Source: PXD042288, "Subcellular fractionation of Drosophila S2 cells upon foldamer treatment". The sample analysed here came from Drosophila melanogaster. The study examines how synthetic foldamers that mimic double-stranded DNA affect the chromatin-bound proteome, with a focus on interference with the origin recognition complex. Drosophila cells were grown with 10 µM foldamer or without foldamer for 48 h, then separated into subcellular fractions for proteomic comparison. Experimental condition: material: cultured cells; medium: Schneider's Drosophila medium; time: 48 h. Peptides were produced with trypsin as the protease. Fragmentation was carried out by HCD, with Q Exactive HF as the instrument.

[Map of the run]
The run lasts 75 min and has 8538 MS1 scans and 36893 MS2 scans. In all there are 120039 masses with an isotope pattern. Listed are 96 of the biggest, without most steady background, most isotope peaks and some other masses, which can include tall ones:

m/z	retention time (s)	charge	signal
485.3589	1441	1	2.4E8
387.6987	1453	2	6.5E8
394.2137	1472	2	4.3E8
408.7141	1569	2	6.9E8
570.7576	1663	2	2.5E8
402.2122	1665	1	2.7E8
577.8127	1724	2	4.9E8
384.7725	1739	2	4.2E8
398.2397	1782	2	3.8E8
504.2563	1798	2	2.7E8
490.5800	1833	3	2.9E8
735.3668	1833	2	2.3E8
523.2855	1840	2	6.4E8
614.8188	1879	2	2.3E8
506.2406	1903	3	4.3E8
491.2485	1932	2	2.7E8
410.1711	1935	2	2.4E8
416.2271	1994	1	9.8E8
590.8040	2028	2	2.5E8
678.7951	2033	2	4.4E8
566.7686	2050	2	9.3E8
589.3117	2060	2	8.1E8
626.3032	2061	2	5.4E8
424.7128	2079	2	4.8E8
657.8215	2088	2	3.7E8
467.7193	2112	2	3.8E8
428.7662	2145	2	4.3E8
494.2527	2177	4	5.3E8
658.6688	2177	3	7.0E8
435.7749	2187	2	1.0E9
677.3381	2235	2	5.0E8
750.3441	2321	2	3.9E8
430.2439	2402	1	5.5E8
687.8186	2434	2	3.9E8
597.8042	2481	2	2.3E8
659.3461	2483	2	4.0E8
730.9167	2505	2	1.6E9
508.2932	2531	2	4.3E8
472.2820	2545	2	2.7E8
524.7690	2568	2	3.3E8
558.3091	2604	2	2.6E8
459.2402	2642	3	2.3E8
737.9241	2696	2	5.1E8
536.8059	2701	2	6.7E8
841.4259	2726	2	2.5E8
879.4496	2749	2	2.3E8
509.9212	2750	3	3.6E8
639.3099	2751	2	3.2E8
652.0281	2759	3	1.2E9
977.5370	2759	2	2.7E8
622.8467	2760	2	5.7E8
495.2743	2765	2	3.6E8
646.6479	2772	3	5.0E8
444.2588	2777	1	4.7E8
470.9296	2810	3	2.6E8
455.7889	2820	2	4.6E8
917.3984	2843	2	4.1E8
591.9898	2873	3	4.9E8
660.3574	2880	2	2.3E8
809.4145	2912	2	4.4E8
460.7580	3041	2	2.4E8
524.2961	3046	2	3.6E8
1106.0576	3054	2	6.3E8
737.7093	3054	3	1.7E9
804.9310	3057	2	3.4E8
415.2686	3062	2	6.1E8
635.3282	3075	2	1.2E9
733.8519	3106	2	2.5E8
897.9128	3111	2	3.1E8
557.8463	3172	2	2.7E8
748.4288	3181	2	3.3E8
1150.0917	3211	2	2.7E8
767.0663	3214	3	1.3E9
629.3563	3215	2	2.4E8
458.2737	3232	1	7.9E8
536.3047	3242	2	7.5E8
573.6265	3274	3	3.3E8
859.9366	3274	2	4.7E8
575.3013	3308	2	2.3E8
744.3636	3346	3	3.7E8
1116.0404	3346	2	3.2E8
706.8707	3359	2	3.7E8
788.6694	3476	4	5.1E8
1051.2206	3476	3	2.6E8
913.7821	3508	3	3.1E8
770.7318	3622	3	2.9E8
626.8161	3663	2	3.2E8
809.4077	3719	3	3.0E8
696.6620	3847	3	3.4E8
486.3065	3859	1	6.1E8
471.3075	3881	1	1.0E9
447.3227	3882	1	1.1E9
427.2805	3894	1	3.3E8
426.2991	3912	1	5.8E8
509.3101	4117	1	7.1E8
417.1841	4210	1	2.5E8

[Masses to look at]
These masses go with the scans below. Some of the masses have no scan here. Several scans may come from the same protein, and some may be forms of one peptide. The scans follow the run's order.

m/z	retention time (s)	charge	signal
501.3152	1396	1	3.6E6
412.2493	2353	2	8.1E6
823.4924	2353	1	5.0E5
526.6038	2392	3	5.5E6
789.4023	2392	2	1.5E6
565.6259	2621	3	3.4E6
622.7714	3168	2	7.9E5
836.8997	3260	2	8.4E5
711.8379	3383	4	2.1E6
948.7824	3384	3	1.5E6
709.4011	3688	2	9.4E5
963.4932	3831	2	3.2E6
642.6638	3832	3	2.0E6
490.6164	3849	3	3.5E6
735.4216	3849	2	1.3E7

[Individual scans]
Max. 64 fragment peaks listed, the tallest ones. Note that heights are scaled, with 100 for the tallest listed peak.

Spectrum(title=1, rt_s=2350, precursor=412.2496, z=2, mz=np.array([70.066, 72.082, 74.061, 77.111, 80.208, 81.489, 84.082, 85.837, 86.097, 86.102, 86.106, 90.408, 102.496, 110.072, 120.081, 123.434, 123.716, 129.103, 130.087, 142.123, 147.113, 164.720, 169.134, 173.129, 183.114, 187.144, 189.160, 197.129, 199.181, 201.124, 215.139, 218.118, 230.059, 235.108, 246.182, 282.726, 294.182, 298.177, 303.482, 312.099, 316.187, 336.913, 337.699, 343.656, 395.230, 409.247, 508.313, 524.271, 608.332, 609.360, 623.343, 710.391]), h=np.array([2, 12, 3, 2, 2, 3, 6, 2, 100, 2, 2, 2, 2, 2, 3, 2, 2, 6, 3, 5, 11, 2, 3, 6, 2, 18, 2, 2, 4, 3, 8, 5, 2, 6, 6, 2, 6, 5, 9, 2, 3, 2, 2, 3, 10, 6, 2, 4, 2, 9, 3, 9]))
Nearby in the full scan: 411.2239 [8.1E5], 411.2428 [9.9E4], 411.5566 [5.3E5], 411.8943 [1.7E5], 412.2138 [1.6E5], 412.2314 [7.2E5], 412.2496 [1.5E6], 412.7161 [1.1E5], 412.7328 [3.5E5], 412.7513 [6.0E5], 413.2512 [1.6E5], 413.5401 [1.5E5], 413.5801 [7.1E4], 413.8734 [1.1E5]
Best candidate: LTTITFK
ID confidence: very strong
Source protein: Importin-9 (Ipo9, Q9VGP4)
Fragment annotation: 74.06 = Imm-T, 84.08 = Imm-K-NH3, 86.10 = Imm-L/I, 120.08 = Imm-F, 129.10 = y1-H2O+, 130.09 = y1-NH3+, 147.11 = y1+, 187.14 = a2+, 197.13 = b2-H2O+, 215.14 = b2+, 294.18 = y2+, 298.18 = b3-H2O+, 316.19 = b3+, 395.23 = y3+, 508.31 = y4+, 609.36 = y5+

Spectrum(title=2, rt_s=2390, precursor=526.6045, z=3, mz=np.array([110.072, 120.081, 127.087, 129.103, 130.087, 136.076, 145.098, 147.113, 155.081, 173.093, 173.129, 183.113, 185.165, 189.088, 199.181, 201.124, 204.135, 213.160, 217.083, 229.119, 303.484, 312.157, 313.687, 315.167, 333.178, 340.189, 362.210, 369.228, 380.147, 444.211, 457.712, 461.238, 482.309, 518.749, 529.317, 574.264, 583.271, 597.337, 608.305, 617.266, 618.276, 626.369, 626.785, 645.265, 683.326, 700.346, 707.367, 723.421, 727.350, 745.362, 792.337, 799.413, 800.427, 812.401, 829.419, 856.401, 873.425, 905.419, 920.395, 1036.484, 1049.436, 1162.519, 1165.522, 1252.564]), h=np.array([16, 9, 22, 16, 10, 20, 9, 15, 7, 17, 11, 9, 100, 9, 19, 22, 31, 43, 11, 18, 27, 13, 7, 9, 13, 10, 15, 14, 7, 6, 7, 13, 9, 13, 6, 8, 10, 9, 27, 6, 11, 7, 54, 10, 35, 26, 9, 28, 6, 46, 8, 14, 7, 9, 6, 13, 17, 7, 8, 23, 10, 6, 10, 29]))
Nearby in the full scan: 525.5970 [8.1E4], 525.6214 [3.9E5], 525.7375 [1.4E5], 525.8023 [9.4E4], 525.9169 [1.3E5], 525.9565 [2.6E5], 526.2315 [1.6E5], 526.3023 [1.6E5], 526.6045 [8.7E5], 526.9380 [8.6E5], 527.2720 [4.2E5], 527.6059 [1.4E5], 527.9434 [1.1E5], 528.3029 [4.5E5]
Best candidate: VLISEYQHFQEGK
ID confidence: very strong
Source protein: Importin-9 (Ipo9, Q9VGP4)
Fragment annotation: 110.07 = Imm-H, 120.08 = Imm-F, 129.10 = y1-H2O+, 130.09 = y1-NH3+, 136.08 = Imm-Y, 147.11 = y1+, 173.13 = IS-CO internal, 183.11 = IS-H2O internal, 185.17 = a2+, 189.09 = SE-CO internal, 201.12 = IS internal, 204.14 = y2+, 213.16 = b2+, 217.08 = SE internal, 315.17 = y3-H2O+, 333.18 = y3+, 380.15 = SEY internal, 444.21 = y4-NH3+, 461.24 = y4+, 518.75 = y8++, 574.26 = y9-H2O++, 583.27 = y9++, 608.31 = y5+, 618.28 = y10-NH3++, 626.79 = y10++, 683.33 = y11++, 727.35 = y6-H2O+, 745.36 = y6+, 856.40 = y7-NH3+, 873.43 = y7+, 1036.48 = y8+, 1165.52 = y9+, 1252.56 = y10+

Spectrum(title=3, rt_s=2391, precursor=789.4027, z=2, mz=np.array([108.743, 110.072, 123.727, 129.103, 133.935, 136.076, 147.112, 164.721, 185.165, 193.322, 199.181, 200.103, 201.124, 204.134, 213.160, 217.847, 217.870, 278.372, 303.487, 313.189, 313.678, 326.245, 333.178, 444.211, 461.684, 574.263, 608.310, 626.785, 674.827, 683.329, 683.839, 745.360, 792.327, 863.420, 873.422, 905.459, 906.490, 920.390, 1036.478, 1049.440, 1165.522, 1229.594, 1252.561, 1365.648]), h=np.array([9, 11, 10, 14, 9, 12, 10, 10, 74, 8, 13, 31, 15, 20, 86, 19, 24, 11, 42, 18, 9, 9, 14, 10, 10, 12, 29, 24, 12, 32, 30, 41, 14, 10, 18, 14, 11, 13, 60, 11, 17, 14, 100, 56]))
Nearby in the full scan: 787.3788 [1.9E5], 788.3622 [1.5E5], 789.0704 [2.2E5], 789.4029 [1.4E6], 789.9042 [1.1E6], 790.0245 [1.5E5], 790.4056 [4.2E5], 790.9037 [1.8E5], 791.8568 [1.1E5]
The same neutral mass as scan 2, in a different charge state and at about the same time. Shared peaks include that scan's y5+, y6+, y7+, y8+, y9+, y10+, y10++ and y11++.
Best candidate: VLISEYQHFQEGK
ID confidence: very strong
Source protein: Importin-9 (Ipo9, Q9VGP4)
Fragment annotation: 110.07 = Imm-H, 129.10 = y1-H2O+, 136.08 = Imm-Y, 147.11 = y1+, 185.17 = a2+, 201.12 = IS internal, 204.13 = y2+, 213.16 = b2+, 326.25 = b3+, 333.18 = y3+, 444.21 = y4-NH3+, 574.26 = y9-H2O++, 608.31 = y5+, 626.79 = y10++, 683.33 = y11++, 745.36 = y6+, 873.42 = y7+, 1036.48 = y8+, 1165.52 = y9+, 1252.56 = y10+, 1365.65 = y11+

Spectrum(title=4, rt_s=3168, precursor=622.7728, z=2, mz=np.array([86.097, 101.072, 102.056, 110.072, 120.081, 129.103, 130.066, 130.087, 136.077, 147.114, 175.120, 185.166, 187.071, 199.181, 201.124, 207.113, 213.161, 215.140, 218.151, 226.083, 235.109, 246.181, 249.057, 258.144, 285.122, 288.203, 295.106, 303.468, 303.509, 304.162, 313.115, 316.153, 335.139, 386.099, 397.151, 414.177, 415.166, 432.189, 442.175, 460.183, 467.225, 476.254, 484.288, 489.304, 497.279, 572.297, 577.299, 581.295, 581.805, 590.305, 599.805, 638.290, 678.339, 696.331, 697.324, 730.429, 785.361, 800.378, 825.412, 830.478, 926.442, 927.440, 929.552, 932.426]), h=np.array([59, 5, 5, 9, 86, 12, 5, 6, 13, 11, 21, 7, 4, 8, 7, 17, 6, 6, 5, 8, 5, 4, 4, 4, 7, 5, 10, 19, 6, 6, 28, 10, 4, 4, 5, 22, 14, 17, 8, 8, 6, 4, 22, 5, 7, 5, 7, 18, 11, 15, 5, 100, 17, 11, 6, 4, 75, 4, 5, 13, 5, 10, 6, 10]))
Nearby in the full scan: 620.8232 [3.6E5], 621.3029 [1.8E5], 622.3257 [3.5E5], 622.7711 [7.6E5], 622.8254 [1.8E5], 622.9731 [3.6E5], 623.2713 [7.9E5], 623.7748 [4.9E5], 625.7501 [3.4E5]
Best candidate: [Gln->pyro-Glu]-QNSFFGNYER
ID confidence: very strong
Source protein: Importin-9 (Ipo9, Q9VGP4)
Fragment annotation: 101.07 = Imm-Q, 102.06 = Imm-E, 120.08 = Imm-F, 136.08 = Imm-Y, 175.12 = y1+, 207.11 = SF-CO internal, 226.08 = b2+, 235.11 = SF internal, 285.12 = a3+, 295.11 = b3-H2O+, 304.16 = y2+, 313.12 = b3+, 432.19 = a4+, 442.18 = b4-H2O+, 460.18 = b4+, 467.23 = y3+, 638.29 = y5+, 785.36 = y6+, 932.43 = y7+

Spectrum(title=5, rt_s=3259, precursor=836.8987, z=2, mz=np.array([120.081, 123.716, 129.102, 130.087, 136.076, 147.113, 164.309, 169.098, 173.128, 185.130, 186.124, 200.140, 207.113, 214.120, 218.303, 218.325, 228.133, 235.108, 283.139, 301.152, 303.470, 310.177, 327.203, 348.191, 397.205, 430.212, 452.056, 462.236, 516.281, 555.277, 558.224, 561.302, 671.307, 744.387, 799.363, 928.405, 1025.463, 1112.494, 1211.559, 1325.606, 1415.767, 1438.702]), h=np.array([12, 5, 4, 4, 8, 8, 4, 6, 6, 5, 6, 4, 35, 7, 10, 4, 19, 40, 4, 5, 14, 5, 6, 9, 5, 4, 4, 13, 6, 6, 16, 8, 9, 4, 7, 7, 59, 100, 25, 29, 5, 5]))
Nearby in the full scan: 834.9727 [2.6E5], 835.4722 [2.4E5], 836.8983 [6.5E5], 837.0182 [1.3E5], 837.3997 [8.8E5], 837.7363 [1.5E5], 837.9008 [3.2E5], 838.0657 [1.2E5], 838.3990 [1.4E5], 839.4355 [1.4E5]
Best candidate: SFINVSPEQIC[+58.0055]SYK
ID confidence: strong
Source protein: Importin-9 (Ipo9, Q9VGP4)
Fragment annotation: 120.08 = Imm-F, 129.10 = y1-H2O+, 130.09 = y1-NH3+, 136.08 = Imm-Y, 147.11 = y1+, 186.12 = NV-CO internal, 200.14 = IN-CO internal, 207.11 = a2+, 214.12 = NV internal, 228.13 = IN internal, 235.11 = b2+, 283.14 = NVS-H2O internal, 301.15 = NVS internal, 310.18 = y2+, 327.20 = INV internal, 348.19 = b3+, 397.21 = y3+, 462.24 = b4+, 558.22 = y4+, 561.30 = b5+, 671.31 = y5+, 799.36 = y6+, 928.41 = y7+, 1025.46 = y8+, 1112.49 = y9+, 1211.56 = y10+, 1325.61 = y11+, 1438.70 = y12+

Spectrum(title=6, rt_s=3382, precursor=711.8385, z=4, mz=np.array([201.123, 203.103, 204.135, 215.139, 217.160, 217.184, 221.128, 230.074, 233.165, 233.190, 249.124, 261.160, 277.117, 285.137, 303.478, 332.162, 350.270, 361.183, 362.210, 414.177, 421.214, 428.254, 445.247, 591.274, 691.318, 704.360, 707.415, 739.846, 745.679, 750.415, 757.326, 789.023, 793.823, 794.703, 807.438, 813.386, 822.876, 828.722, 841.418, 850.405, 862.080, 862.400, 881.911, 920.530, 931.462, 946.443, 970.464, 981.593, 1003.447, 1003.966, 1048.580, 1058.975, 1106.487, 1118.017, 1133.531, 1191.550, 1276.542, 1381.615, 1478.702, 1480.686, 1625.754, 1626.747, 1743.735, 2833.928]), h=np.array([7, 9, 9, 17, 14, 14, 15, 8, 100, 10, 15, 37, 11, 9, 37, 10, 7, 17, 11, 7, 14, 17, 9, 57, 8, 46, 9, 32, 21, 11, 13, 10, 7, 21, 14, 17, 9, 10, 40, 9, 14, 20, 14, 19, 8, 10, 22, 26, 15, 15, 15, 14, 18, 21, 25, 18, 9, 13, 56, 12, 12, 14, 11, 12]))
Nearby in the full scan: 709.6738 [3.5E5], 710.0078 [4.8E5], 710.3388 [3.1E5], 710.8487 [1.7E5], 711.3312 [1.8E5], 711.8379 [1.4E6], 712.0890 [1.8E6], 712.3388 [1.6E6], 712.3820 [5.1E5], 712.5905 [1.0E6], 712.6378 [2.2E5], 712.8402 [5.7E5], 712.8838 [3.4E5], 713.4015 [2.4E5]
Best candidate: FLTTFTQNEHFPTFYEHLTEGER
ID confidence: very strong
Source protein: Importin-9 (Ipo9, Q9VGP4)
Fragment annotation: 203.10 = TT internal, 215.14 = LT internal, 221.13 = TF-CO internal, 233.17 = a2+, 249.12 = TF internal, 261.16 = b2+, 285.14 = HF internal, 361.18 = y3+, 362.21 = b3+, 414.18 = EHF internal, 421.21 = y7++, 445.25 = b4-H2O+, 591.27 = y5+, 691.32 = y11++, 704.36 = y6+, 739.85 = y12++, 745.68 = y18+++, 794.70 = y19+++, 813.39 = y13++, 828.72 = b20+++, 841.42 = y7+, 862.08 = y21+++, 881.91 = y14++, 946.44 = y15++, 970.46 = y8+, 1003.45 = y16++, 1058.98 = y17-NH3++, 1118.02 = y18++, 1133.53 = y9+, 1191.55 = y19++, 1381.62 = y11+, 1478.70 = y12+, 1625.75 = y13+, 1626.75 = y13+ isotope

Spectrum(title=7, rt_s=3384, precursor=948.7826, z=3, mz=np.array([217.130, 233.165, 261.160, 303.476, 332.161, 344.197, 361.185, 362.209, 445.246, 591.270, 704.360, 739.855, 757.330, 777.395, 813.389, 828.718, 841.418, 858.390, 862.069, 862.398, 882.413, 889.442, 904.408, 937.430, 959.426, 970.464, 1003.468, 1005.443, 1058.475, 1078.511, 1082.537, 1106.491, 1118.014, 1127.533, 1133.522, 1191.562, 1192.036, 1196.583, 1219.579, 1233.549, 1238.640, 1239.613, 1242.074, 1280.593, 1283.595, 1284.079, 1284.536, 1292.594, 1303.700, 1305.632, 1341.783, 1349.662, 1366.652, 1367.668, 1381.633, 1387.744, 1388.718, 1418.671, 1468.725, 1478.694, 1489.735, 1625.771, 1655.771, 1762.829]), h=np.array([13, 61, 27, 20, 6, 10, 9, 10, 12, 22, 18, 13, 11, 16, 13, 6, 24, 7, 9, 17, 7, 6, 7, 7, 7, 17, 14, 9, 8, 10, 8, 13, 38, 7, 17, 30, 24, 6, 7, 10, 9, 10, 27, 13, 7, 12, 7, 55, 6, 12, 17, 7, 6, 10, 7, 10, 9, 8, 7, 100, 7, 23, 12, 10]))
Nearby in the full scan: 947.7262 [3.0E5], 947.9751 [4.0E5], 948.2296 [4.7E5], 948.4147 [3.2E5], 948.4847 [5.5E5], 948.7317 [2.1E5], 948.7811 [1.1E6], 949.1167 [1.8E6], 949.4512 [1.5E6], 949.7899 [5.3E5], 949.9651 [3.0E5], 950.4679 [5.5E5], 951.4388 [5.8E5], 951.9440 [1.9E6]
The same neutral mass as scan 6, in a different charge state and at about the same time. Recurring here: that scan's y12+, y12++, y13+, y13++, y16++, y18++, y19++ and y21+++.
Best candidate: FLTTFTQNEHFPTFYEHLTEGER
ID confidence: very strong
Source protein: Importin-9 (Ipo9, Q9VGP4)
Fragment annotation: 233.17 = a2+, 261.16 = b2+, 344.20 = b3-H2O+, 361.19 = y3+, 362.21 = b3+, 445.25 = b4-H2O+, 591.27 = y5+, 704.36 = y6+, 739.86 = y12++, 813.39 = y13++, 841.42 = y7+, 862.07 = y21+++, 862.40 = y21+++ isotope, 937.43 = y15-H2O++, 970.46 = y8+, 1003.47 = y16++, 1058.48 = y17-H2O++, 1082.54 = b9+, 1118.01 = y18++, 1127.53 = b18++, 1133.52 = y9+, 1191.56 = y19++, 1219.58 = b10+, 1233.55 = y20-NH3++, 1242.07 = y20++, 1280.59 = y10+, 1283.60 = y21-H2O++, 1284.08 = y21-NH3++, 1292.59 = y21++, 1366.65 = b11+, 1381.63 = y11+, 1478.69 = y12+, 1625.77 = y13+, 1762.83 = y14+

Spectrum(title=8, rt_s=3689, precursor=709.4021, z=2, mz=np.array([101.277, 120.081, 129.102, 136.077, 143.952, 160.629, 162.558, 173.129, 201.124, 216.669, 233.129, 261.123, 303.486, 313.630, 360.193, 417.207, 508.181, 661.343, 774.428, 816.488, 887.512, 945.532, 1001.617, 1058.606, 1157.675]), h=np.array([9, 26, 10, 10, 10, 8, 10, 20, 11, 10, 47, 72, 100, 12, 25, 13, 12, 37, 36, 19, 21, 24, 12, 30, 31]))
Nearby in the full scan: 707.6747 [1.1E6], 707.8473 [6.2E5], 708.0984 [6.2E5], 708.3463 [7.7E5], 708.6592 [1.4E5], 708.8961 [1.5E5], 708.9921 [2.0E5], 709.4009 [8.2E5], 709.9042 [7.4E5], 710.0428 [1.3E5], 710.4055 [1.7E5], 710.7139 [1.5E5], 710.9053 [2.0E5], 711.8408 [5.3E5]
Best candidate: PYVLETVQDLIK
ID confidence: strong
Source protein: Importin-9 (Ipo9, Q9VGP4)
Fragment annotation: 129.10 = y1-H2O+, 136.08 = Imm-Y, 173.13 = TV-CO internal, 201.12 = TV internal, 233.13 = a2+, 261.12 = b2+, 360.19 = b3+, 816.49 = y7+, 945.53 = y8+, 1058.61 = y9+, 1157.68 = y10+

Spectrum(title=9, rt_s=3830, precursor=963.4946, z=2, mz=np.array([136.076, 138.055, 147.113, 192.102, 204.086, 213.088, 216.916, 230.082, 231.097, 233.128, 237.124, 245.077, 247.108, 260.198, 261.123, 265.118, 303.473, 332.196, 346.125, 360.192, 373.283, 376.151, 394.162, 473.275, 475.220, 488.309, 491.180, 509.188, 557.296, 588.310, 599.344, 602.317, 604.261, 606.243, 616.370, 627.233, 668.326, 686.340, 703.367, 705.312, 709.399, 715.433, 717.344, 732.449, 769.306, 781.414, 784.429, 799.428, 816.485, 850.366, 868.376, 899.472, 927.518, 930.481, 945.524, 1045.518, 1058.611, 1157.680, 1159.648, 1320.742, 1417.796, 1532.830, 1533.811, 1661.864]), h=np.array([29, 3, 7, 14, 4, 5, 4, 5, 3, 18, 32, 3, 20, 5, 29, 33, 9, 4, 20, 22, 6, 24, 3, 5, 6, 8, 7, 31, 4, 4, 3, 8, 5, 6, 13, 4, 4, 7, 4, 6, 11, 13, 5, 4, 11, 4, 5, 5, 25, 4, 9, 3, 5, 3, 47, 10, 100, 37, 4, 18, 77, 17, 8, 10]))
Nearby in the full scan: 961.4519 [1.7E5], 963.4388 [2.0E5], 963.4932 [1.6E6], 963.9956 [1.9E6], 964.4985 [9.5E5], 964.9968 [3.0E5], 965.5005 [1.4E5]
Compared with scan 8, the neutral mass is about 508.18 Da heavier. Recurring here: that scan's y7+, y8+, y9+ and y10+. Moved by the same mass: that scan's b2+ to 769.31 (b6+ here), b3+ to 868.38 (b7+ here).
Best candidate: YTEDPYVLETVQDLIK
ID confidence: very strong
Source protein: Importin-9 (Ipo9, Q9VGP4)
Fragment annotation: 136.08 = Imm-Y, 147.11 = y1+, 213.09 = DP internal, 231.10 = TE internal, 233.13 = PY-CO internal, 237.12 = a2+, 245.08 = ED internal, 247.11 = b2-H2O+, 260.20 = y2+, 261.12 = PY internal, 265.12 = b2+, 346.13 = TED internal, 360.19 = PYV internal, 373.28 = y3+, 376.15 = b3-H2O+, 394.16 = b3+, 473.28 = PYVL internal, 475.22 = DPYV internal, 488.31 = y4+, 491.18 = b4-H2O+, 509.19 = b4+, 599.34 = y5-NH3+, 602.32 = PYVLE internal, 606.24 = b5+, 616.37 = y5+, 703.37 = PYVLET internal, 709.40 = y12++, 715.43 = y6+, 769.31 = b6+, 816.49 = y7+, 850.37 = b7-H2O+, 868.38 = b7+, 927.52 = y8-H2O+, 945.52 = y8+, 1058.61 = y9+, 1157.68 = y10+, 1320.74 = y11+, 1417.80 = y12+, 1532.83 = y13+, 1661.86 = y14+

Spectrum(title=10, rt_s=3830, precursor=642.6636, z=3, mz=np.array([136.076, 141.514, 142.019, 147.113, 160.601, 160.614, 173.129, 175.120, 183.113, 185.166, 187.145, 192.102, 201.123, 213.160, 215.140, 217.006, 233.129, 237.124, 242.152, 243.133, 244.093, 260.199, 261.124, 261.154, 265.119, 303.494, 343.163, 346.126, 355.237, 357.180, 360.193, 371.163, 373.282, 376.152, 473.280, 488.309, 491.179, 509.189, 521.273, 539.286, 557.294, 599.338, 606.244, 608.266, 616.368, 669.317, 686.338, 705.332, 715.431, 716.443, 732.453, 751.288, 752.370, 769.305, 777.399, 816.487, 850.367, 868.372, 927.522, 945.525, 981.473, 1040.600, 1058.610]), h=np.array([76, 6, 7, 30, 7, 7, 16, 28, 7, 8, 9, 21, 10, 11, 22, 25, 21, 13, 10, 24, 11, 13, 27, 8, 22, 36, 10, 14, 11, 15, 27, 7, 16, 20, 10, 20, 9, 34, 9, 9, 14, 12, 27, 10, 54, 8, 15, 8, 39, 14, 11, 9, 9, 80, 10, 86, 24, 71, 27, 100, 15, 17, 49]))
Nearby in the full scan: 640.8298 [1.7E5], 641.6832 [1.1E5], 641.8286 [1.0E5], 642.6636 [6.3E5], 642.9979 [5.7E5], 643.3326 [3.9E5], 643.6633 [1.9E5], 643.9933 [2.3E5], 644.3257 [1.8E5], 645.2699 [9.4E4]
The same neutral mass as scan 9, in a different charge state and at about the same time. Shared peaks include scan 9's y2+, y3+, y4+, y5+, y6+, y7+, y8+ and y9+.
Best candidate: YTEDPYVLETVQDLIK
ID confidence: very strong
Source protein: Importin-9 (Ipo9, Q9VGP4)
Fragment annotation: 136.08 = Imm-Y, 147.11 = y1+, 173.13 = TV-CO internal, 183.11 = TV-H2O internal, 185.17 = VL-CO internal, 187.15 = y3++, 201.12 = TV internal, 213.16 = VL internal, 215.14 = LE-CO internal, 233.13 = PY-CO internal, 237.12 = a2+, 243.13 = LE internal, 244.09 = QD internal, 260.20 = y2+, 261.12 = PY internal, 265.12 = b2+, 343.16 = VQD internal, 346.13 = TED internal, 357.18 = QDL internal, 360.19 = PYV internal, 373.28 = y3+, 376.15 = b3-H2O+, 473.28 = PYVL internal, 488.31 = y4+, 491.18 = b4-H2O+, 509.19 = b4+, 599.34 = y5-NH3+, 606.24 = b5+, 616.37 = y5+, 715.43 = y6+, 751.29 = b6-H2O+, 769.31 = b6+, 816.49 = y7+, 850.37 = b7-H2O+, 868.37 = b7+, 927.52 = y8-H2O+, 945.53 = y8+, 981.47 = b8+, 1040.60 = y9-H2O+, 1058.61 = y9+

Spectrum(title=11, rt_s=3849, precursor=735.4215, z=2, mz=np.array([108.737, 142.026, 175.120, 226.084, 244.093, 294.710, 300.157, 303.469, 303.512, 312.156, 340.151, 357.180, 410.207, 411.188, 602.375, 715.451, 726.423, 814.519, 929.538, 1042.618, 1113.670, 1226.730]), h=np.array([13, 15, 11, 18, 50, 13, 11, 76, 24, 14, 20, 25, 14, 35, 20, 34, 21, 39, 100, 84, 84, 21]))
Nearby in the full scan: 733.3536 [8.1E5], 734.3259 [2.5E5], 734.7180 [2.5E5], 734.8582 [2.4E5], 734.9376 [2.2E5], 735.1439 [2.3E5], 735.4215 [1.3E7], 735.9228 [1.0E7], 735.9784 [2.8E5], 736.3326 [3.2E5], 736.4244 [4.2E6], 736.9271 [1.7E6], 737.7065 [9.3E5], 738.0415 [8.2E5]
Best candidate: QDIALDVLNTIVR
ID confidence: very strong
Source protein: Importin-9 (Ipo9, Q9VGP4)
Fragment annotation: 175.12 = y1+, 226.08 = b2-H2O+, 244.09 = b2+, 300.16 = DIA internal, 340.15 = b3-NH3+, 357.18 = b3+, 410.21 = b4-H2O+, 411.19 = b4-NH3+, 602.38 = y5+, 715.45 = y6+, 726.42 = precursor-H2O++, 814.52 = y7+, 929.54 = y8+, 1042.62 = y9+, 1113.67 = y10+

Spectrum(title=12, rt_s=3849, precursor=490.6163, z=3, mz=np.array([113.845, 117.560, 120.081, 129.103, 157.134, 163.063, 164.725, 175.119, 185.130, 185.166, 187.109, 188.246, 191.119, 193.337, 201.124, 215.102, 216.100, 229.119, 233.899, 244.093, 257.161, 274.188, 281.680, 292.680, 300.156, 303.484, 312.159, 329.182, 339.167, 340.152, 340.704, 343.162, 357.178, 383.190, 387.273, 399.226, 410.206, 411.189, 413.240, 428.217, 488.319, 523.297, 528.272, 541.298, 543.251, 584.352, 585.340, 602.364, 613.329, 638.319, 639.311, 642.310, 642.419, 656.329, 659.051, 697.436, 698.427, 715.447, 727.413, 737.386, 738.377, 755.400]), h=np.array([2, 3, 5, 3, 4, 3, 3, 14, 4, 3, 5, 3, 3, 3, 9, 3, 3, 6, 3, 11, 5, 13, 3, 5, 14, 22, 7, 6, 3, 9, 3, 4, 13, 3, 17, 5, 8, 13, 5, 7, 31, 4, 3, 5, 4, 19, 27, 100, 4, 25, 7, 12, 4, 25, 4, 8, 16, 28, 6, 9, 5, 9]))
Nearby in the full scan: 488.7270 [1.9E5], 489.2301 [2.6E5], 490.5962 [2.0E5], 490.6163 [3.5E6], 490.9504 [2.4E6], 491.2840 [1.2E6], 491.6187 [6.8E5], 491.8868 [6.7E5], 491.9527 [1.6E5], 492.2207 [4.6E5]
The same neutral mass as scan 11, at another charge and at about the same time. Recurring here: that scan's b2+, b3+, y1+, y5+ and y6+.
Best candidate: QDIALDVLNTIVR
ID confidence: very strong
Source protein: Importin-9 (Ipo9, Q9VGP4)
Fragment annotation: 157.13 = IA-CO internal, 175.12 = y1+, 185.13 = IA internal, 187.11 = DV-CO internal, 201.12 = DI-CO internal, 215.10 = DV internal, 216.10 = a2+, 229.12 = DI internal, 244.09 = b2+, 257.16 = y2-NH3+, 274.19 = y2+, 292.68 = y5-H2O++, 300.16 = DIA internal, 329.18 = a3+, 339.17 = b3-H2O+, 340.15 = b3-NH3+, 357.18 = b3+, 387.27 = y3+, 399.23 = ALDV internal, 410.21 = b4-H2O+, 411.19 = b4-NH3+, 413.24 = DIAL internal, 428.22 = b4+, 488.32 = y4+, 541.30 = b5+, 584.35 = y5-H2O+, 585.34 = y5-NH3+, 602.36 = y5+, 638.32 = b6-H2O+, 656.33 = b6+, 697.44 = y6-H2O+, 698.43 = y6-NH3+, 715.45 = y6+, 737.39 = b7-H2O+, 738.38 = b7-NH3+, 755.40 = b7+

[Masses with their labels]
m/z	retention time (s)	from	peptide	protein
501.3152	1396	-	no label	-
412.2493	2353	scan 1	LTTITFK	Ipo9
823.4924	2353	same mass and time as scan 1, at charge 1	LTTITFK	Ipo9
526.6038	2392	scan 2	VLISEYQHFQEGK	Ipo9
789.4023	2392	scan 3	VLISEYQHFQEGK	Ipo9
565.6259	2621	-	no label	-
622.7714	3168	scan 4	[Gln->pyro-Glu]-QNSFFGNYER	Ipo9
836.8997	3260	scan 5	SFINVSPEQIC[+58.0055]SYK	Ipo9
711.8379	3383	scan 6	FLTTFTQNEHFPTFYEHLTEGER	Ipo9
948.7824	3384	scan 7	FLTTFTQNEHFPTFYEHLTEGER	Ipo9
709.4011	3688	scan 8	PYVLETVQDLIK	Ipo9
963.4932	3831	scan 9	YTEDPYVLETVQDLIK	Ipo9
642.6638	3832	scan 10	YTEDPYVLETVQDLIK	Ipo9
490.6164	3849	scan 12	QDIALDVLNTIVR	Ipo9
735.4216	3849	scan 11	QDIALDVLNTIVR	Ipo9

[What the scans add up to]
- Scans 1, 2, 3, 4, 5, 6, 7, 8, 9, 10, 11 and 12: 8 peptides of Importin-9 (Ipo9, Q9VGP4). These scans cover residues 609-624, 659-671, 711-724, 838-847, 869-875, 910-922 and 986-1008 of its 1018 residues.